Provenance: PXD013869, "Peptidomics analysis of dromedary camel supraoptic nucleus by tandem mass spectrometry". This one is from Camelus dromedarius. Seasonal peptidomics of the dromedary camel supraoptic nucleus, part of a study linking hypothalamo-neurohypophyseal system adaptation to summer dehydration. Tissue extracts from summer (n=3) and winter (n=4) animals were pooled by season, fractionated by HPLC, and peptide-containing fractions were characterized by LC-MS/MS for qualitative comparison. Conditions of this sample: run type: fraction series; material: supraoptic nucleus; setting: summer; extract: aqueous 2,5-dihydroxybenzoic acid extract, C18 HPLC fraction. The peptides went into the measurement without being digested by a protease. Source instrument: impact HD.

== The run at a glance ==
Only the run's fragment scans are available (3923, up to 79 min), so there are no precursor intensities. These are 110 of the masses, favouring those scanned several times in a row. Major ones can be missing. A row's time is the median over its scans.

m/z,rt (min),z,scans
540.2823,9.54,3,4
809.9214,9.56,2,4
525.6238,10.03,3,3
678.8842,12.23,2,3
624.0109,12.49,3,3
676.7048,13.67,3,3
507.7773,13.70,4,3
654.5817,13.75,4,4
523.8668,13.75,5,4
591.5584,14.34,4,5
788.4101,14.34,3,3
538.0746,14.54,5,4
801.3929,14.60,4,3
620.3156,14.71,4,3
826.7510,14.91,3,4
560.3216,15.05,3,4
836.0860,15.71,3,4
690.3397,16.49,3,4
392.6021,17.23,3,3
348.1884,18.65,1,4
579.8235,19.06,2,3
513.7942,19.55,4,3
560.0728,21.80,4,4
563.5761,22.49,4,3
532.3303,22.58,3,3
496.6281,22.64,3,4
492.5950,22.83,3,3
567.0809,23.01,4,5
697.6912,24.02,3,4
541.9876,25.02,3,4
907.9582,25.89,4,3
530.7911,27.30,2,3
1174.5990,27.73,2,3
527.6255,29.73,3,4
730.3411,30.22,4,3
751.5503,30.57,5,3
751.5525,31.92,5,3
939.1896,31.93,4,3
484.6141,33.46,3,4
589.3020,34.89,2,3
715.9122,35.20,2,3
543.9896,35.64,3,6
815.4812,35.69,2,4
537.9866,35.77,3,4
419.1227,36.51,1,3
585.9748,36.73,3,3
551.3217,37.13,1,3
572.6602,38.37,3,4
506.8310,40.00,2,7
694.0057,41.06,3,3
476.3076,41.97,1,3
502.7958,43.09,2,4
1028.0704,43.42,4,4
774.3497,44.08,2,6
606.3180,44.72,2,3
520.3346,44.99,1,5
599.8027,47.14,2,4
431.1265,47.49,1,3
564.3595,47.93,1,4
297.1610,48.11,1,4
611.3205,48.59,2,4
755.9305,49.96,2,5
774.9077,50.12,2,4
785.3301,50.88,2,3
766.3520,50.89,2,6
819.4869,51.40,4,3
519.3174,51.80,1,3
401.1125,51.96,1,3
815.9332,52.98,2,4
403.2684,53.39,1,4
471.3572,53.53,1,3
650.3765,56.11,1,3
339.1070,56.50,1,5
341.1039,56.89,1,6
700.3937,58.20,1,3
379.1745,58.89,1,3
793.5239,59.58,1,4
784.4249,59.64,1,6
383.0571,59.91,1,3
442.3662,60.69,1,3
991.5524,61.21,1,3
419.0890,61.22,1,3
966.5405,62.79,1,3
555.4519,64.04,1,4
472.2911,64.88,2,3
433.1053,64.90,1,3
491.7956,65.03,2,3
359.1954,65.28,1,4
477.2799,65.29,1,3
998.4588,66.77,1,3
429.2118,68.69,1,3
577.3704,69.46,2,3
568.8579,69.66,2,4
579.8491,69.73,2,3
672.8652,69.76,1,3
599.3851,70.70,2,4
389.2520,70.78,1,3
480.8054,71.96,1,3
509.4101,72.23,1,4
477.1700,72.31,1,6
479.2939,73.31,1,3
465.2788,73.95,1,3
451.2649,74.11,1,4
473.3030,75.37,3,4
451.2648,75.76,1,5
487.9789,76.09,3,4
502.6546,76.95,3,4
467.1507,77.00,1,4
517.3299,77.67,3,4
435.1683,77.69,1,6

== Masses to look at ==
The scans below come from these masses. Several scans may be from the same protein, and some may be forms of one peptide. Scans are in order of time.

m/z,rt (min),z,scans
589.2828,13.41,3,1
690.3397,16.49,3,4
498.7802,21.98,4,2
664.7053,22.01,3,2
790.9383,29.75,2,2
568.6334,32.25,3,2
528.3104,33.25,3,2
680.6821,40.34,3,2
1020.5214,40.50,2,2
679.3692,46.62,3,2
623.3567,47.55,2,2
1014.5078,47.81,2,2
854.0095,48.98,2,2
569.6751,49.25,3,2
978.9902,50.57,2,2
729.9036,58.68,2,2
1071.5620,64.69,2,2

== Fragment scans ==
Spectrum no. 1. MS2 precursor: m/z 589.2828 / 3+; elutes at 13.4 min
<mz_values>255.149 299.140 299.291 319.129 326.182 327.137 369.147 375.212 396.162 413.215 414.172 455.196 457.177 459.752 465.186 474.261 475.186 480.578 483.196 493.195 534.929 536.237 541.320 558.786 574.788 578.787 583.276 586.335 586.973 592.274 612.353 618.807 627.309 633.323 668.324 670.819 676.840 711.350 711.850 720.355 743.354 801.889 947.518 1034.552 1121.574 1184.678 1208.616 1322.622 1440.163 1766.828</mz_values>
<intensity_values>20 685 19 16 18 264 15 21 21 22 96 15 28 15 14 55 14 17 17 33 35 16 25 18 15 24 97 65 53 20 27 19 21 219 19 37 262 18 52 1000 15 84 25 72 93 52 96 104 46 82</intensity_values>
Peptide candidates:
1. YYSSGSSSPTHAKSAHV (99%)
Protein: Claudin-11 (Claudin-11, A0A5N4EK57)
Assignments: 720.36 (y15^2+), 299.14 (a2), 327.14 (b2), 676.84 (y14^2+), 633.32 (y13^2+), 583.28 (precursor-18^3+), 414.17 (b3), 1208.62 (y12), 1121.57 (y11), 801.89 (y16^2+), 1034.55 (y10), 474.26 (y9^2+), 711.85 (y15-17^2+), 534.93 (y16^3+), 612.35 (y6), 947.52 (y9), 541.32 (y5), 413.22 (y4), 396.16 (b3-18), 375.21 (y7^2+), 255.15 (y2), 326.18 (y3), 711.35 (y15-18^2+), 483.20 (b4-18), 480.58 (y15^3+), 319.13 (int(SSGS))

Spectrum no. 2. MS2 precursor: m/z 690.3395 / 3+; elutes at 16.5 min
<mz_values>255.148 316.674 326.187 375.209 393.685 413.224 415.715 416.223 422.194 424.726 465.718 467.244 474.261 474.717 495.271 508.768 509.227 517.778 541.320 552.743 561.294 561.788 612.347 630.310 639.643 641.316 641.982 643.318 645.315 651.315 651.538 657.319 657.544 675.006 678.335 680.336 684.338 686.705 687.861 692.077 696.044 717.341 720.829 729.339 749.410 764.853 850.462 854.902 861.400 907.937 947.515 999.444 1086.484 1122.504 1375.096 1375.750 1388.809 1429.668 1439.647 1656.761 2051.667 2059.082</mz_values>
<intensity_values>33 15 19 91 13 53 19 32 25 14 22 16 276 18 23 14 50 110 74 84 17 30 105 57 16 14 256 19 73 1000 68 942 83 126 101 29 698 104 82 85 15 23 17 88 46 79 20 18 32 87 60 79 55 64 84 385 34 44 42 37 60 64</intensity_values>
Against scan 1, the neutral mass is about 303.17 Da heavier. The peaks in common include that scan's y2, y3, y4, y5, y6, y7^2+, y9 and y9^2+. Moved by the same mass: that scan's b2 to 630.31 (b4 here), b3 to 717.34 (b5 here).
Peptide candidates:
1. RFYYSSGSSSPTHAKSAHV (99%)
Protein: Claudin-11 (Claudin-11, A0A5N4EK57)
Assignments: 684.34 (precursor-18^3+), 474.26 (y9^2+), 517.78 (y10^2+), 612.35 (y6), 375.21 (y7^2+), 729.34 (b13^2+), 907.94 (b17^2+), 552.74 (b10-18^2+), 764.85 (b14^2+), 541.32 (y5), 1122.50 (b10), 947.52 (y9), 630.31 (b4), 413.22 (y4), 509.23 (b9-18^2+), 749.41 (y7), 255.15 (y2), 861.40 (b7), 422.19 (b7-18^2+), 717.34 (b5), 465.72 (b8-18^2+), 850.46 (y8), 326.19 (y3), 474.72 (b8^2+), 561.29 (y11^2+), 720.83 (b13-17^2+), 467.24 (b3), 508.77 (y10-18^2+), 393.69 (b6-18^2+)

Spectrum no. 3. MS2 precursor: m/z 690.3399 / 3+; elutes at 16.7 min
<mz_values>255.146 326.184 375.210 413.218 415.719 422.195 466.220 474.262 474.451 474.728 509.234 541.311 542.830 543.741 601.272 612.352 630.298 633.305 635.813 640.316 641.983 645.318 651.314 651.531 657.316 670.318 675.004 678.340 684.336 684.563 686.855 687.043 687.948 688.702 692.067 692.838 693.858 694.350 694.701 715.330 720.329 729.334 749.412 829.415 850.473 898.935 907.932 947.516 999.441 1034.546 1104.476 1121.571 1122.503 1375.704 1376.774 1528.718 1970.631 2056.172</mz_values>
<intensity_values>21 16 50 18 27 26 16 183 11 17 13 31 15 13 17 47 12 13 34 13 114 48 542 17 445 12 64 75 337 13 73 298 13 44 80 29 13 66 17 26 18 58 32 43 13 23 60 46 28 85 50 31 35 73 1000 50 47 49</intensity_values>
The same precursor as scan 2 and at about the same time. The peaks in common include that scan's y4, y5, y6, y7, y7^2+, y8, y9 and y9^2+.
Peptide candidates:
1. RFYYSSGSSSPTHAKSAHV (99%)
Protein: Claudin-11 (Claudin-11, A0A5N4EK57)
Assignments: 684.34 (precursor-18^3+), 474.26 (y9^2+), 1034.55 (y10), 907.93 (b17^2+), 729.33 (b13^2+), 1528.72 (b14), 1104.48 (b10-18), 375.21 (y7^2+), 612.35 (y6), 947.52 (y9), 1122.50 (b10), 749.41 (y7), 541.31 (y5), 1121.57 (y11), 422.20 (b7-18^2+), 898.94 (b17-18^2+), 255.15 (y2), 413.22 (y4), 474.73 (b8^2+), 601.27 (b11-18^2+), 326.18 (y3), 850.47 (y8), 633.31 (y13^2+), 509.23 (b9-18^2+), 630.30 (b4)

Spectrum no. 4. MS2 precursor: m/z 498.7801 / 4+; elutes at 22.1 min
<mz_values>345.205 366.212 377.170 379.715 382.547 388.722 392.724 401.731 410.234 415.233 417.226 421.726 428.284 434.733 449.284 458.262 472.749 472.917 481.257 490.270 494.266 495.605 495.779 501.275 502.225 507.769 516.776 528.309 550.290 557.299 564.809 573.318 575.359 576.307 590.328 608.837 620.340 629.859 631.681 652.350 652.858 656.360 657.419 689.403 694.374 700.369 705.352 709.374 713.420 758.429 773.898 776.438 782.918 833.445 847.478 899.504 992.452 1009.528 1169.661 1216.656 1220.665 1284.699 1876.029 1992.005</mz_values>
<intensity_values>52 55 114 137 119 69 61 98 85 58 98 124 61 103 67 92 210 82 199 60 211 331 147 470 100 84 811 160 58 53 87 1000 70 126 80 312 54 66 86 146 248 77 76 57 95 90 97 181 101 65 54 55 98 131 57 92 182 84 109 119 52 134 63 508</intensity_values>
Peptide candidates:
1. VKVTFNSALAQKEAKKDD (99%)
Protein: Integral membrane protein 2 (Cadr_000012654, A0A5N4D9D8)
Assignments: 573.32 (y10^2+), 516.78 (y9^2+), 608.84 (y11^2+), 472.75 (y8-17^2+), 481.26 (y8^2+), 709.37 (y13^2+), 652.35 (y12^2+), 379.72 (b7-18^2+), 833.45 (y7), 576.31 (y5), 382.55 (y10^3+), 1216.66 (y11), 377.17 (y3), 417.23 (y7^2+), 782.92 (y14^2+), 705.35 (y6), 564.81 (y10-17^2+), 631.68 (y17^3+), 507.77 (y9-18^2+), 575.36 (b5), 388.72 (b7^2+), 758.43 (b7-18), 1876.03 (y17-17), 428.28 (b4), 415.23 (b8-18^2+), 847.48 (b8), 689.40 (b6), 776.44 (b7), 773.90 (y14-18^2+), 345.21 (b6^2+)

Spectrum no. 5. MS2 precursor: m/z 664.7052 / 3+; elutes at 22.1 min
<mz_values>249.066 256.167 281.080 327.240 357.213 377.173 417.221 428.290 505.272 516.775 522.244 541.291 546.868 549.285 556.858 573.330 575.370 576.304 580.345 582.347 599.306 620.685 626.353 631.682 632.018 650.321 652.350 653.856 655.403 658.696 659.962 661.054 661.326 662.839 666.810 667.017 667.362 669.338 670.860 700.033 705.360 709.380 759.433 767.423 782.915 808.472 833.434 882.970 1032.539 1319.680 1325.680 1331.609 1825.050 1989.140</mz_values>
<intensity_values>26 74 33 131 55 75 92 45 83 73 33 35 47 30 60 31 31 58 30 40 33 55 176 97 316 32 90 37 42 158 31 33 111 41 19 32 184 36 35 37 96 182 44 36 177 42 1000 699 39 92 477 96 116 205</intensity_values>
Same neutral mass as scan 4, at another charge and at about the same time. Shared peaks include scan 4's y7, y7^2+, y9^2+, y10^2+, y12^2+, y13^2+, y14^2+ and y17^3+.
Peptide candidates:
1. VKVTFNSALAQKEAKKDD (99%)
Protein: Integral membrane protein 2 (Cadr_000012654, A0A5N4D9D8)
Assignments: 833.43 (y7), 882.97 (y16^2+), 709.38 (y13^2+), 782.92 (y14^2+), 658.70 (precursor-18^3+), 327.24 (b3), 631.68 (y17^3+), 705.36 (y6), 417.22 (y7^2+), 652.35 (y12^2+), 505.27 (y4), 377.17 (y3), 256.17 (int(ALA)), 516.78 (y9^2+), 576.30 (y5), 428.29 (b4), 759.43 (b7-17), 808.47 (b15^2+), 1032.54 (y9), 573.33 (y10^2+), 575.37 (b5), 580.35 (b11^2+), 249.07 (y2)

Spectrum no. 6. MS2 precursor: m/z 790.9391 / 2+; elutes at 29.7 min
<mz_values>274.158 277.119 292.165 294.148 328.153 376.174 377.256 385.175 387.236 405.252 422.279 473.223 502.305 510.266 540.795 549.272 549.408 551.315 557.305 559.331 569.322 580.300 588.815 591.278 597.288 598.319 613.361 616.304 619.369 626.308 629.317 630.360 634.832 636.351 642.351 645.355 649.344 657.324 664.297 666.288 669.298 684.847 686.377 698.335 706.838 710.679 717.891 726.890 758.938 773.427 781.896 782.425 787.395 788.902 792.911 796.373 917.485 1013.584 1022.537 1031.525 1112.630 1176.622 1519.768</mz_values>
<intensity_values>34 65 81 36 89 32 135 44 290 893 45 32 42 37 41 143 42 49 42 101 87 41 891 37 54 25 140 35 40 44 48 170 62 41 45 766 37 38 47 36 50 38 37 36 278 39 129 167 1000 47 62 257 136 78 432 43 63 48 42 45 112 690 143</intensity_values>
Peptide candidates:
1. KYLPGPLQDM[Oxidation]FKK (99%)
Protein: Complexin-1 (Cadr_000002409, A0A5N4EI57)
Assignments: 758.94 (precursor-64^2+), 405.25 (b3), 588.82 (y10^2+), 645.36 (y11^2+), 1176.62 (y10), 387.24 (b3-18), 782.43 (precursor-17^2+), 726.89 (y12^2+), 613.36 (y11-64^2+), 377.26 (a3), 717.89 (b12^2+), 1112.63 (y10-64), 559.33 (b5), 569.32 (y4), 292.17 (b2), 422.28 (y3), 1022.54 (y8), 502.31 (b4), 580.30 (b10^2+), 636.35 (y11-18^2+), 274.16 (b2-18)

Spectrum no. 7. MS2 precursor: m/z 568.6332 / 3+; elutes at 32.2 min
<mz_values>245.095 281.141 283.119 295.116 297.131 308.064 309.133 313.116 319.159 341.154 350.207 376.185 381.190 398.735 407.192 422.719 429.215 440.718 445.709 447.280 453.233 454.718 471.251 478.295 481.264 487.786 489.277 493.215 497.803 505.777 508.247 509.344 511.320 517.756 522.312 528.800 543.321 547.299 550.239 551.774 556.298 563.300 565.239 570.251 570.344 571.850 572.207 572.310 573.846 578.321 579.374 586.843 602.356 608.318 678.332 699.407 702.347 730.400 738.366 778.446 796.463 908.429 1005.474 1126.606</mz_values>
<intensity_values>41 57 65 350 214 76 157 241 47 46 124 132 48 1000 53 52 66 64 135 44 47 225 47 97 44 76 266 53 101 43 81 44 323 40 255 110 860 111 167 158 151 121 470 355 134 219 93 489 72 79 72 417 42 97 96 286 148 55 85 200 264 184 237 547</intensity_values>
Peptide candidates:
1. PM[Oxidation]FTGKTEPPILGKGD (99%)
Protein: G protein-regulated inducer of neurite outgrowth 1 (Cadr_000025805, A0A5N4CLY9)
Assignments: 398.74 (y8^2+), 699.41 (y7), 489.28 (y5), 796.46 (y8), 1005.47 (b9), 454.72 (b8^2+), 778.45 (y8-18), 908.43 (b8), 550.24 (b5), 551.77 (b10^2+), 445.71 (b8-18^2+), 376.19 (y4), 350.21 (y7^2+), 547.30 (precursor-64^3+), 608.32 (b11^2+), 678.33 (b6), 429.22 (b4-64), 730.40 (y14^2+), 493.22 (b4), 381.19 (b7-18^2+), 471.25 (y5-18), 319.16 (y3), 509.34 (int(PILGK)), 602.36 (y6), 245.10 (b2)

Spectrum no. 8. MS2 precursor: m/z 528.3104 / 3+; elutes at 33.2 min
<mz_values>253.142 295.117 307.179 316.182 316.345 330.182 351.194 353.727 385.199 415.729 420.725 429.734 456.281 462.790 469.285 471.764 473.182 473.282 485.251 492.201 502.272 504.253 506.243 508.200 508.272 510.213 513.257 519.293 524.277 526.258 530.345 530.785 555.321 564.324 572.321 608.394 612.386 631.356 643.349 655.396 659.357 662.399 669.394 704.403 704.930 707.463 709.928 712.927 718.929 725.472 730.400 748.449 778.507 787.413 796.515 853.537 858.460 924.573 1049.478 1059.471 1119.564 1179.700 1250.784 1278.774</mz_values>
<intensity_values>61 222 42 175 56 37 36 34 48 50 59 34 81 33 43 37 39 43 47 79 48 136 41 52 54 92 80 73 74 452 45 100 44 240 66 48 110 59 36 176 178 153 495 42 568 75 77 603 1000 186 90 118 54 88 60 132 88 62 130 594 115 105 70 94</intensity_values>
Peptide candidates:
1. SATSRGVAGALRPLVQ (99%)
Protein: Cytochrome b-c1 complex subunit Rieske, mitochondrial (Cadr_000011449, A0A5N4DV04)
Assignments: 718.93 (b15^2+), 712.93 (y14^2+), 669.39 (b14^2+), 564.32 (b12^2+), 725.47 (y6), 659.36 (b7), 662.40 (y13^2+), 853.54 (y8), 748.45 (y15^2+), 612.39 (y5), 730.40 (b8), 787.41 (b9), 858.46 (b10), 456.28 (y4), 709.93 (b15-18^2+), 924.57 (y9), 796.52 (y7), 420.73 (b10-18^2+), 631.36 (a7), 385.20 (b9-18^2+), 485.25 (b5-18), 555.32 (b12-18^2+), 330.18 (b7^2+), 429.73 (b10^2+), 462.79 (y9^2+)

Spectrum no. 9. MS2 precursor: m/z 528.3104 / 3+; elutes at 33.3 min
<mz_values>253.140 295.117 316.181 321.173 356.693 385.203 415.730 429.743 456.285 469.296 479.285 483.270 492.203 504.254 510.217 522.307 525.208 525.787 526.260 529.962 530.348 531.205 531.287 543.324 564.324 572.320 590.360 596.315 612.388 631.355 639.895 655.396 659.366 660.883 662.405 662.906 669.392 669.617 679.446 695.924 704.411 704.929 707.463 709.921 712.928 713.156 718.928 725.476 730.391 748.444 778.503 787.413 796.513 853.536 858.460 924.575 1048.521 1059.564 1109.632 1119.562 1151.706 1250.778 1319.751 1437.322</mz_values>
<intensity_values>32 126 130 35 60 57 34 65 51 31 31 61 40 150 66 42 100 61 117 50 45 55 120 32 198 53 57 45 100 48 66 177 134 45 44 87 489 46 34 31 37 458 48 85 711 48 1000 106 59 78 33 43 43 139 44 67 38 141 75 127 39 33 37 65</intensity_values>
The same precursor as scan 8 and at about the same time. Recurring here: that scan's y5, y6, y7, y8, y9, y13^2+, y14^2+ and y15^2+.
Peptide candidates:
1. SATSRGVAGALRPLVQ (99%)
Protein: Cytochrome b-c1 complex subunit Rieske, mitochondrial (Cadr_000011449, A0A5N4DV04)
Assignments: 718.93 (b15^2+), 712.93 (y14^2+), 669.39 (b14^2+), 564.32 (b12^2+), 853.54 (y8), 725.48 (y6), 612.39 (y5), 709.92 (b15-18^2+), 748.44 (y15^2+), 1109.63 (b12-18), 924.58 (y9), 356.69 (b8-18^2+), 730.39 (b8), 385.20 (b9-18^2+), 456.29 (y4), 660.88 (b14-17^2+), 858.46 (b10), 662.41 (y13^2+), 787.41 (b9), 796.51 (y7), 522.31 (precursor-18^3+), 704.41 (y14-17^2+), 321.17 (b7-18^2+)

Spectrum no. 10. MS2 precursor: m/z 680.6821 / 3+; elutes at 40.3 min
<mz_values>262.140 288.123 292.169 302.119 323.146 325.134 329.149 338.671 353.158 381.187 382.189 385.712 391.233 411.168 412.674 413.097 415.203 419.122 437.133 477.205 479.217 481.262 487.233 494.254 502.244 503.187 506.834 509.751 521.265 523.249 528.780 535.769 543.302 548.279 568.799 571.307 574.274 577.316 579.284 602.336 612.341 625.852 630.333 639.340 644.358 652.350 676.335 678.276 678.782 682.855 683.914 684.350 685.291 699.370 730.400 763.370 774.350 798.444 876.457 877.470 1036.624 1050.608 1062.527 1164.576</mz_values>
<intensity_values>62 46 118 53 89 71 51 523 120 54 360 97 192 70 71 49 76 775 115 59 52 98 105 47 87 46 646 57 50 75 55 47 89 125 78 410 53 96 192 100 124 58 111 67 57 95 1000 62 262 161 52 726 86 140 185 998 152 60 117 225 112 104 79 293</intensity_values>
Peptide candidates:
1. YKVPNGAFTGEISPGM[Oxidation]IKD (99%)
Protein: Triosephosphate isomerase (Cadr_000029358, A0A5N4C6L9)
Assignments: 676.34 (y6), 763.37 (y7), 338.67 (y6^2+), 382.19 (y7^2+), 1164.58 (b11), 877.47 (b8), 391.23 (b3), 579.28 (y5), 730.40 (b7), 682.86 (b13^2+), 699.37 (y7-64), 612.34 (y6-64), 292.17 (b2), 876.46 (y8), 630.33 (b12-18^2+), 487.23 (int(PNGAF)), 602.34 (b5), 481.26 (b9-17^2+), 543.30 (int(PGM[Oxidation]IK)), 1062.53 (y10), 415.20 (int(PGM[Oxidation]I)), 523.25 (y10-17^2+), 639.34 (b12^2+), 262.14 (y2), 509.75 (b10-17^2+), 574.27 (b11-17^2+), 302.12 (int(PGM[Oxidation])), 494.25 (y9-18^2+), 288.12 (int(TGE))

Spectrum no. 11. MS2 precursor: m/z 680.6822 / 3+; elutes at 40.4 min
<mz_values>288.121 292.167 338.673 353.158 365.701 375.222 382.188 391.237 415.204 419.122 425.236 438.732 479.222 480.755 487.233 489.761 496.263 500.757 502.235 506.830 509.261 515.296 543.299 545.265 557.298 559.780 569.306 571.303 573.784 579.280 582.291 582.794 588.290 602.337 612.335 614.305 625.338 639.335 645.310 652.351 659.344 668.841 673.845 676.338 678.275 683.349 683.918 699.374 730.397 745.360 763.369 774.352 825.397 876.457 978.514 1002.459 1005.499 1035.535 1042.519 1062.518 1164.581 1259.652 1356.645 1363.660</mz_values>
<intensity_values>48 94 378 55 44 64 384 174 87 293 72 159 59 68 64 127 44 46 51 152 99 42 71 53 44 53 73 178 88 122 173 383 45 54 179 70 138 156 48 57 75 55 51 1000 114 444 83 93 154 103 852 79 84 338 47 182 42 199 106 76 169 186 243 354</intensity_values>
Same precursor as scan 10 and at about the same time. Shared peaks include scan 10's b12^2+, y5, y6, y6^2+, y7, y7^2+, y8 and y10.
Peptide candidates:
1. YKVPNGAFTGEISPGM[Oxidation]IKD (99%)
Protein: Triosephosphate isomerase (Cadr_000029358, A0A5N4C6L9)
Assignments: 676.34 (y6), 763.37 (y7), 382.19 (y7^2+), 582.79 (b11^2+), 338.67 (y6^2+), 1363.66 (y13-18), 876.46 (y8), 1035.54 (b10), 1259.65 (b12-18), 612.34 (y6-64), 391.24 (b3), 582.29 (y11^2+), 1164.58 (b11), 438.73 (y8^2+), 639.34 (b12^2+), 730.40 (b7), 489.76 (b9^2+), 579.28 (y5), 745.36 (y7-18), 509.26 (b10-18^2+), 292.17 (b2), 699.37 (y7-64), 573.78 (b11-18^2+), 415.20 (int(PGM[Oxidation]I)), 825.40 (y16^2+), 1062.52 (y10), 659.34 (b6), 543.30 (int(PGM[Oxidation]IK)), 480.76 (b9-18^2+), 375.22 (y3), 487.23 (int(PNGAF)), 602.34 (b5), 673.85 (b13-18^2+), 288.12 (int(TGE)), 978.51 (b9), 588.29 (int(PNGAFT)), 365.70 (b7^2+), 1005.50 (y9)

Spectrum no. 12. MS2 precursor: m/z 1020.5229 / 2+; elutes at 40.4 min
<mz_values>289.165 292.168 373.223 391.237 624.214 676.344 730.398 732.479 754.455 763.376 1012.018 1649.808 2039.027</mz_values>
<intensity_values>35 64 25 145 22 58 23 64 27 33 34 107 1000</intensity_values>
The same neutral mass as scan 11, at another charge and at about the same time. Shared peaks include that scan's b2, b3, b7, y6 and y7.
Peptide candidates:
1. YKVPNGAFTGEISPGM[Oxidation]IKD (85%)
2. none of these (15%)
Protein: Triosephosphate isomerase (Cadr_000029358, A0A5N4C6L9)
Assignments: 391.24 (b3), 1649.81 (y16), 292.17 (b2), 676.34 (y6), 1012.02 (precursor-17^2+), 763.38 (y7), 730.40 (b7)

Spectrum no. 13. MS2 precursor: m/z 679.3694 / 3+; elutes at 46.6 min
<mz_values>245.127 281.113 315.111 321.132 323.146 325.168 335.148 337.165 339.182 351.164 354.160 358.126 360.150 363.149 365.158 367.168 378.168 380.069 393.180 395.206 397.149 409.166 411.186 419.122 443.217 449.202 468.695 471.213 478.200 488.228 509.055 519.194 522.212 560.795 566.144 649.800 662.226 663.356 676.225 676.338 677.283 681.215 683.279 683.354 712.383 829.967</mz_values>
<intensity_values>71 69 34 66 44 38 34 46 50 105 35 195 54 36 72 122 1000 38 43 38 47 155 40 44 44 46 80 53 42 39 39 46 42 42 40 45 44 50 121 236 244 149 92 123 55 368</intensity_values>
Peptide candidates:
1. [Acetyl]-AEDIKIKIKNYQTAPFD (90%)
Protein: Cytochrome c oxidase subunit (Cadr_000011550, A0A5N4DR60)
Assignments: 378.17 (y3), 829.97 (b14^2+), 358.13 (b3), 245.13 (int(PF)), 281.11 (y2), 712.38 (b6), 360.15 (y3-18), 471.21 (b4), 449.20 (y4), 443.22 (a4), 393.18 (int(YQT))

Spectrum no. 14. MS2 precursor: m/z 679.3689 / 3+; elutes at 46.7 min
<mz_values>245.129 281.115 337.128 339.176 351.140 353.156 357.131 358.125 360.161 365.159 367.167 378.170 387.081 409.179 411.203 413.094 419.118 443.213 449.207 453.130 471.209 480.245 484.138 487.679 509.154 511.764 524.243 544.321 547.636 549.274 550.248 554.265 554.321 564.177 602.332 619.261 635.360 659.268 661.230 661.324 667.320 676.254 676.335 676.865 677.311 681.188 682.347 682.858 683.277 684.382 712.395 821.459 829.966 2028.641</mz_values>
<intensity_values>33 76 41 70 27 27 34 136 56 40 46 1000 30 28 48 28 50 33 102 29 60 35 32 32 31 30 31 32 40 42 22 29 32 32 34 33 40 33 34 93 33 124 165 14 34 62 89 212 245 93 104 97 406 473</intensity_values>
Same precursor as scan 13 and at about the same time. Recurring here: scan 13's b3, b4, b6, b14^2+, y2, y3 and y4.
Peptide candidates:
1. [Acetyl]-AEDIKIKIKNYQTAPFD (90%)
Protein: Cytochrome c oxidase subunit (Cadr_000011550, A0A5N4DR60)
Assignments: 378.17 (y3), 829.97 (b14^2+), 358.13 (b3), 712.40 (b6), 449.21 (y4), 821.46 (b14-17^2+), 281.12 (y2), 471.21 (b4), 360.16 (y3-18), 245.13 (int(PF)), 443.21 (a4), 550.25 (y5)

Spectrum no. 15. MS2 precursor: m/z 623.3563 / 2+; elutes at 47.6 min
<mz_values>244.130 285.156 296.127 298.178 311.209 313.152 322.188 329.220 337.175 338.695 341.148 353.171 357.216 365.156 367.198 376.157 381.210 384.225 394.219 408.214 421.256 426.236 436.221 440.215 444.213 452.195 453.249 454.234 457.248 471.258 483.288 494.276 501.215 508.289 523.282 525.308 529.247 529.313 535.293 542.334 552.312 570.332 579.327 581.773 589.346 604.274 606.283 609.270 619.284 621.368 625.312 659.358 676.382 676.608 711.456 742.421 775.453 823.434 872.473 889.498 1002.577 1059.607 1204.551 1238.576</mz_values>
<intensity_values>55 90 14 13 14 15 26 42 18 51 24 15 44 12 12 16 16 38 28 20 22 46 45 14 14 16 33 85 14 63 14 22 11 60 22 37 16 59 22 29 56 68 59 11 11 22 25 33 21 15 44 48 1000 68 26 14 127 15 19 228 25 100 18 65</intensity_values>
Peptide candidates:
1. SVGLNVPASVRF (99%)
Protein: Cytochrome b-c1 complex subunit Rieske, mitochondrial (Cadr_000011449, A0A5N4DV04)
Assignments: 676.38 (y6), 889.50 (y8), 775.45 (y7), 1059.61 (y10), 285.16 (int(GLN)), 454.23 (b5-17), 570.33 (b6), 471.26 (b5), 508.29 (y4), 579.33 (y5), 552.31 (b6-18), 244.13 (b3), 338.70 (y6^2+), 659.36 (y6-17), 357.22 (b4), 329.22 (a4), 384.23 (int(VGLN)), 453.25 (b5-18), 542.33 (a6), 322.19 (y2), 1002.58 (y9), 421.26 (y3), 872.47 (y8-17)

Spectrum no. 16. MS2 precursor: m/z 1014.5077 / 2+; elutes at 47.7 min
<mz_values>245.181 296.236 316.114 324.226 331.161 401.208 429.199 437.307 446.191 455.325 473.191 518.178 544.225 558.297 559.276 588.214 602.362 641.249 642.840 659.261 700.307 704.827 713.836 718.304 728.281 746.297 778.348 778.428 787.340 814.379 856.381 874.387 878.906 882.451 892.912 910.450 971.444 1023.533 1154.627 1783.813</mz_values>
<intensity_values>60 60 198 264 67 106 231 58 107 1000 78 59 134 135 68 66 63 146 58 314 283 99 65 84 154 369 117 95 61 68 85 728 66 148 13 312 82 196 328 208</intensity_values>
Peptide candidates:
1. ADELDDSKPPPSSSM[Oxidation]PLIL (99%)
Protein: Dystroglycan 1 (Cadr_000020343, A0A5N4CYC1)
Assignments: 455.33 (y4), 874.39 (b8), 746.30 (b7), 1154.63 (y11), 659.26 (b6), 324.23 (int(PLI)), 429.20 (b4), 1783.81 (b17), 316.11 (b3), 728.28 (b7-18), 641.25 (b6-18), 544.23 (b5), 778.35 (b15-18^2+), 446.19 (int(DDSK)), 401.21 (a4), 704.83 (b14-18^2+), 856.38 (b8-18), 971.44 (b9), 473.19 (int(DELD)), 331.16 (int(DSK)), 713.84 (b14^2+), 602.36 (y5), 787.34 (b15^2+), 245.18 (y2)

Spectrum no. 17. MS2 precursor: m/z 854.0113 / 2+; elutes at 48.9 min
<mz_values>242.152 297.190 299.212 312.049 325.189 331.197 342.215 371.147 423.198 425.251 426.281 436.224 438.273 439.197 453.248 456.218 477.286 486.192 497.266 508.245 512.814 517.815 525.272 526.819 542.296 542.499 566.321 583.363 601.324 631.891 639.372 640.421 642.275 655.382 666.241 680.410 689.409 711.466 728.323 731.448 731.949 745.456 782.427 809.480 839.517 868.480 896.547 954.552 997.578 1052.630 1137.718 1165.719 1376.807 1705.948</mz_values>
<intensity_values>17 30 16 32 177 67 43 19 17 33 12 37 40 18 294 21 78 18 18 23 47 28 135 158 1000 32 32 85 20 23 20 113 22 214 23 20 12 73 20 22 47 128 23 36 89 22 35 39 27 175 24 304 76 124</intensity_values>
Peptide candidates:
1. LGRVTIAQGGVLPNIQA (99%)
Protein: Histone H2A (Cadr_000005098, A0A5N4ECK2)
Assignments: 542.30 (y5), 1165.72 (b12), 453.25 (int(PNIQ)), 655.38 (y6), 325.19 (int(LPN)), 1052.63 (b11), 526.82 (b11^2+), 525.27 (y5-17), 745.46 (b15^2+), 640.42 (b6), 839.52 (b8), 583.36 (b12^2+), 477.29 (b10^2+), 1376.81 (b14), 711.47 (b7), 331.20 (y3), 438.27 (int(LPNI)), 809.48 (b16^2+), 896.55 (b9), 517.82 (b11-18^2+), 1137.72 (a12), 631.89 (b13^2+), 868.48 (y9), 680.41 (b14-17^2+), 242.15 (int(IQ)), 426.28 (b4)

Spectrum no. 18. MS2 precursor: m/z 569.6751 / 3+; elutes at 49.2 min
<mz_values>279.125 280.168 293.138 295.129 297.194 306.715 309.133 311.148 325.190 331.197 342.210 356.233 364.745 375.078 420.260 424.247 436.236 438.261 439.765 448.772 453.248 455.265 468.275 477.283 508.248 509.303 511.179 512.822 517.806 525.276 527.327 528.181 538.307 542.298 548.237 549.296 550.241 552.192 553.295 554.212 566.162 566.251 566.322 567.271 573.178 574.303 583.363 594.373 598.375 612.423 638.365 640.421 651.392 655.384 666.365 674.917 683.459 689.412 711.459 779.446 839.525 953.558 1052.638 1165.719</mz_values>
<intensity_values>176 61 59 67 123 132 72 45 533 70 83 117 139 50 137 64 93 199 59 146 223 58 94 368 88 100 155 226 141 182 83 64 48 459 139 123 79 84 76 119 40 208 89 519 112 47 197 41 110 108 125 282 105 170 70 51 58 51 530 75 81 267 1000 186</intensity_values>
Same neutral mass as scan 17, at another charge and at about the same time. Recurring here: scan 17's b8, b10^2+, b11, b12, b12^2+, y3, y5 and y6.
Peptide candidates:
1. LGRVTIAQGGVLPNIQA (99%)
Protein: Histone H2A (Cadr_000005098, A0A5N4ECK2)
Assignments: 1052.64 (b11), 325.19 (int(LPN)), 711.46 (b7), 542.30 (y5), 477.28 (b10^2+), 640.42 (b6), 953.56 (b10), 453.25 (int(PNIQ)), 583.36 (b12^2+), 1165.72 (b12), 525.28 (y5-17), 655.38 (y6), 448.77 (b9^2+), 517.81 (b11-18^2+), 420.26 (b8^2+), 638.37 (y6-17), 356.23 (b7^2+), 612.42 (a6), 468.28 (b10-18^2+), 527.33 (b5), 839.53 (b8), 331.20 (y3), 439.77 (b9-18^2+), 683.46 (a7)

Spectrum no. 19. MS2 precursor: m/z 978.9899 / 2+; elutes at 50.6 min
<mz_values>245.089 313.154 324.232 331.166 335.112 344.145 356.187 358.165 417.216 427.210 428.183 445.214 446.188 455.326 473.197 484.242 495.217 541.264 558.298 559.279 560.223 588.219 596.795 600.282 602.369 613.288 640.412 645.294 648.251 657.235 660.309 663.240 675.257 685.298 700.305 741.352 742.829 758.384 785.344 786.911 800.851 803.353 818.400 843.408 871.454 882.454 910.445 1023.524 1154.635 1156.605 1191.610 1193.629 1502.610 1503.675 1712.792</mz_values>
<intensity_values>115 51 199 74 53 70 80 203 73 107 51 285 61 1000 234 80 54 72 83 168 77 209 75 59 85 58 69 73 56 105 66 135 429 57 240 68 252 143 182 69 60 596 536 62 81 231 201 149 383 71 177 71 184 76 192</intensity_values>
Compared with scan 16, this peptide measures about 71.04 Da lighter. Shared peaks include that scan's y4, y5 and y11. Moved by the same mass: that scan's b4 to 358.17 (b3 here), b5 to 473.20 (b4 here), b6 to 588.22 (b5 here), b7 to 675.26 (b6 here), b8 to 803.35 (b7 here).
Peptide candidates:
1. DELDDSKPPPSSSM[Oxidation]PLIL (90%)
Protein: Dystroglycan 1 (Cadr_000020343, A0A5N4CYC1)
Assignments: 455.33 (y4), 803.35 (b7), 675.26 (b6), 1154.64 (y11), 445.21 (int(SM[Oxidation]PL)), 742.83 (b14-18^2+), 473.20 (b4), 588.22 (b5), 358.17 (b3), 324.23 (int(PLI)), 1712.79 (b16), 1502.61 (b14), 785.34 (b7-18), 657.24 (b6-18), 602.37 (y5), 560.22 (a5), 331.17 (int(DSK)), 344.15 (int(LDD)), 446.19 (int(DDSK)), 313.15 (int(DSK-18))

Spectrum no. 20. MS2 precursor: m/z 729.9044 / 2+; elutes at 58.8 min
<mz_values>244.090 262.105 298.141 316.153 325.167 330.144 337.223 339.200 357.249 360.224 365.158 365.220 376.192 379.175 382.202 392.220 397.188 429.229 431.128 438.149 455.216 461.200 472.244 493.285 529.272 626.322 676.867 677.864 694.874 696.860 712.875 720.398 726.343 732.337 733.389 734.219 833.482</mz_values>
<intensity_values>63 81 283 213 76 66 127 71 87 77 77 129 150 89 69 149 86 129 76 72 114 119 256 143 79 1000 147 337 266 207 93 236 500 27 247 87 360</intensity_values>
Peptide candidates:
1. DTVIKYLPGPLQD (50%)
2. DTVLKYLPGPLQD (50%)
Protein: Complexin-1 (Cadr_000002409, A0A5N4EI57)
Assignments, taking the likeliest candidate: 626.32 (y6), 833.48 (b7), 298.14 (b3-18), 472.24 (y4), 720.40 (b6), 316.15 (b3), 493.29 (int(PGPLQ)), 365.22 (int(LPGP)), 455.22 (y4-17), 262.11 (y2), 339.20 (int(PLQ)), 244.09 (y2-18)

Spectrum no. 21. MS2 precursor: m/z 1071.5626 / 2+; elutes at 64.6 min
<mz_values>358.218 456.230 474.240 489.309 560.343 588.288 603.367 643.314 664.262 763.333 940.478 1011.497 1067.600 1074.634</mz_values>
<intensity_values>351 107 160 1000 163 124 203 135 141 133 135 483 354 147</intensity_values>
Peptide candidates:
1. M[Oxidation]VGGLGGPPSAAPATGTTNPFLL (90%)
Protein: Epsin-2 (Epsin-2, A0A5N4D3M8)
Assignments: 489.31 (y4), 1011.50 (b12), 358.22 (int(PFL)), 603.37 (y5), 474.24 (b5), 940.48 (b11), 588.29 (b7), 456.23 (b5-18)

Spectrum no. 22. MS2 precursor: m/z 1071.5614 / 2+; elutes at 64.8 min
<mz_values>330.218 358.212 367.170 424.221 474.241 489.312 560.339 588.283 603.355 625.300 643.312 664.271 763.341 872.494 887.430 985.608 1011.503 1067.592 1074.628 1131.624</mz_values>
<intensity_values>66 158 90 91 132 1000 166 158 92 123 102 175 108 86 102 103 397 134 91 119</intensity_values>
The same precursor as scan 21 and at about the same time. The peaks in common include that scan's b5, b7, b12, y4 and y5.
Peptide candidates:
1. M[Oxidation]VGGLGGPPSAAPATGTTNPFLL (60%)
2. none of these (40%)
Protein: Epsin-2 (Epsin-2, A0A5N4D3M8), if the peptide is right
Assignments: 489.31 (y4), 1011.50 (b12), 358.21 (int(PFL)), 588.28 (b7), 474.24 (b5), 1131.62 (y11), 603.36 (y5), 424.22 (int(PPSAA))

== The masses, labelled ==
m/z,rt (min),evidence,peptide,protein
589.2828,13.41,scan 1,YYSSGSSSPTHAKSAHV,Claudin-11
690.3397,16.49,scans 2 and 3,RFYYSSGSSSPTHAKSAHV,Claudin-11
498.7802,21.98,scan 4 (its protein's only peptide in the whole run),VKVTFNSALAQKEAKKDD,Integral membrane protein 2 (A0A5N4D9D8) (rests on one peptide)
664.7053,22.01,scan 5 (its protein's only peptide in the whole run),VKVTFNSALAQKEAKKDD,Integral membrane protein 2 (A0A5N4D9D8) (rests on one peptide)
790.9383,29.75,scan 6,KYLPGPLQDM[Oxidation]FKK,Complexin-1 (A0A5N4EI57)
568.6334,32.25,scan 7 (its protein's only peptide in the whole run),PM[Oxidation]FTGKTEPPILGKGD,G protein-regulated inducer of neurite outgrowth 1 (A0A5N4CLY9) (rests on one peptide)
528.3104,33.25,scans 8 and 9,SATSRGVAGALRPLVQ,"Cytochrome b-c1 complex subunit Rieske, mitochondrial (A0A5N4DV04)"
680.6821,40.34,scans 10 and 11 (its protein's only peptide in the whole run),YKVPNGAFTGEISPGM[Oxidation]IKD,Triosephosphate isomerase (A0A5N4C6L9) (rests on one peptide)
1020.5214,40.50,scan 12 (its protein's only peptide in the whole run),YKVPNGAFTGEISPGM[Oxidation]IKD,Triosephosphate isomerase (A0A5N4C6L9) (rests on one peptide)
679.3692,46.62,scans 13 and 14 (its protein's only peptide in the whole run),[Acetyl]-AEDIKIKIKNYQTAPFD,Cytochrome c oxidase subunit (A0A5N4DR60) (rests on one peptide)
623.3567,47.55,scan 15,SVGLNVPASVRF,"Cytochrome b-c1 complex subunit Rieske, mitochondrial (A0A5N4DV04)"
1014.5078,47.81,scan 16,ADELDDSKPPPSSSM[Oxidation]PLIL,Dystroglycan 1 (A0A5N4CYC1)
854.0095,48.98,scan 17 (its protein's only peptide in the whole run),LGRVTIAQGGVLPNIQA,Histone H2A (A0A5N4ECK2) (rests on one peptide)
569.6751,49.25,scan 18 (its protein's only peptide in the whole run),LGRVTIAQGGVLPNIQA,Histone H2A (A0A5N4ECK2) (rests on one peptide)
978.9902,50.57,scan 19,DELDDSKPPPSSSM[Oxidation]PLIL,Dystroglycan 1 (A0A5N4CYC1)
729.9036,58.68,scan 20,DTVIKYLPGPLQD (I or L uncertain),Complexin-1 (A0A5N4EI57)
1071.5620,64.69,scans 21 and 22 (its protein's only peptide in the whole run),M[Oxidation]VGGLGGPPSAAPATGTTNPFLL,Epsin-2 (rests on one peptide)

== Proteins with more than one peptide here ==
- Scans 1, 2 and 3: 2 peptides of Claudin-11 (Claudin-11, A0A5N4EK57). These scans cover residues 266-284 of its 284 residues.
- Scans 6 and 20: 2 peptides of Complexin-1 (Cadr_000002409, A0A5N4EI57). These scans cover residues 120-136 of its 136 residues.
- Scans 8, 9 and 15: 2 peptides of Cytochrome b-c1 complex subunit Rieske, mitochondrial (Cadr_000011449, A0A5N4DV04). These scans cover residues 16-31 and 67-78 of its 274 residues.
- Scans 16 and 19: 2 peptides of Dystroglycan 1 (Cadr_000020343, A0A5N4CYC1). These scans cover residues 634-652 of its 728 residues.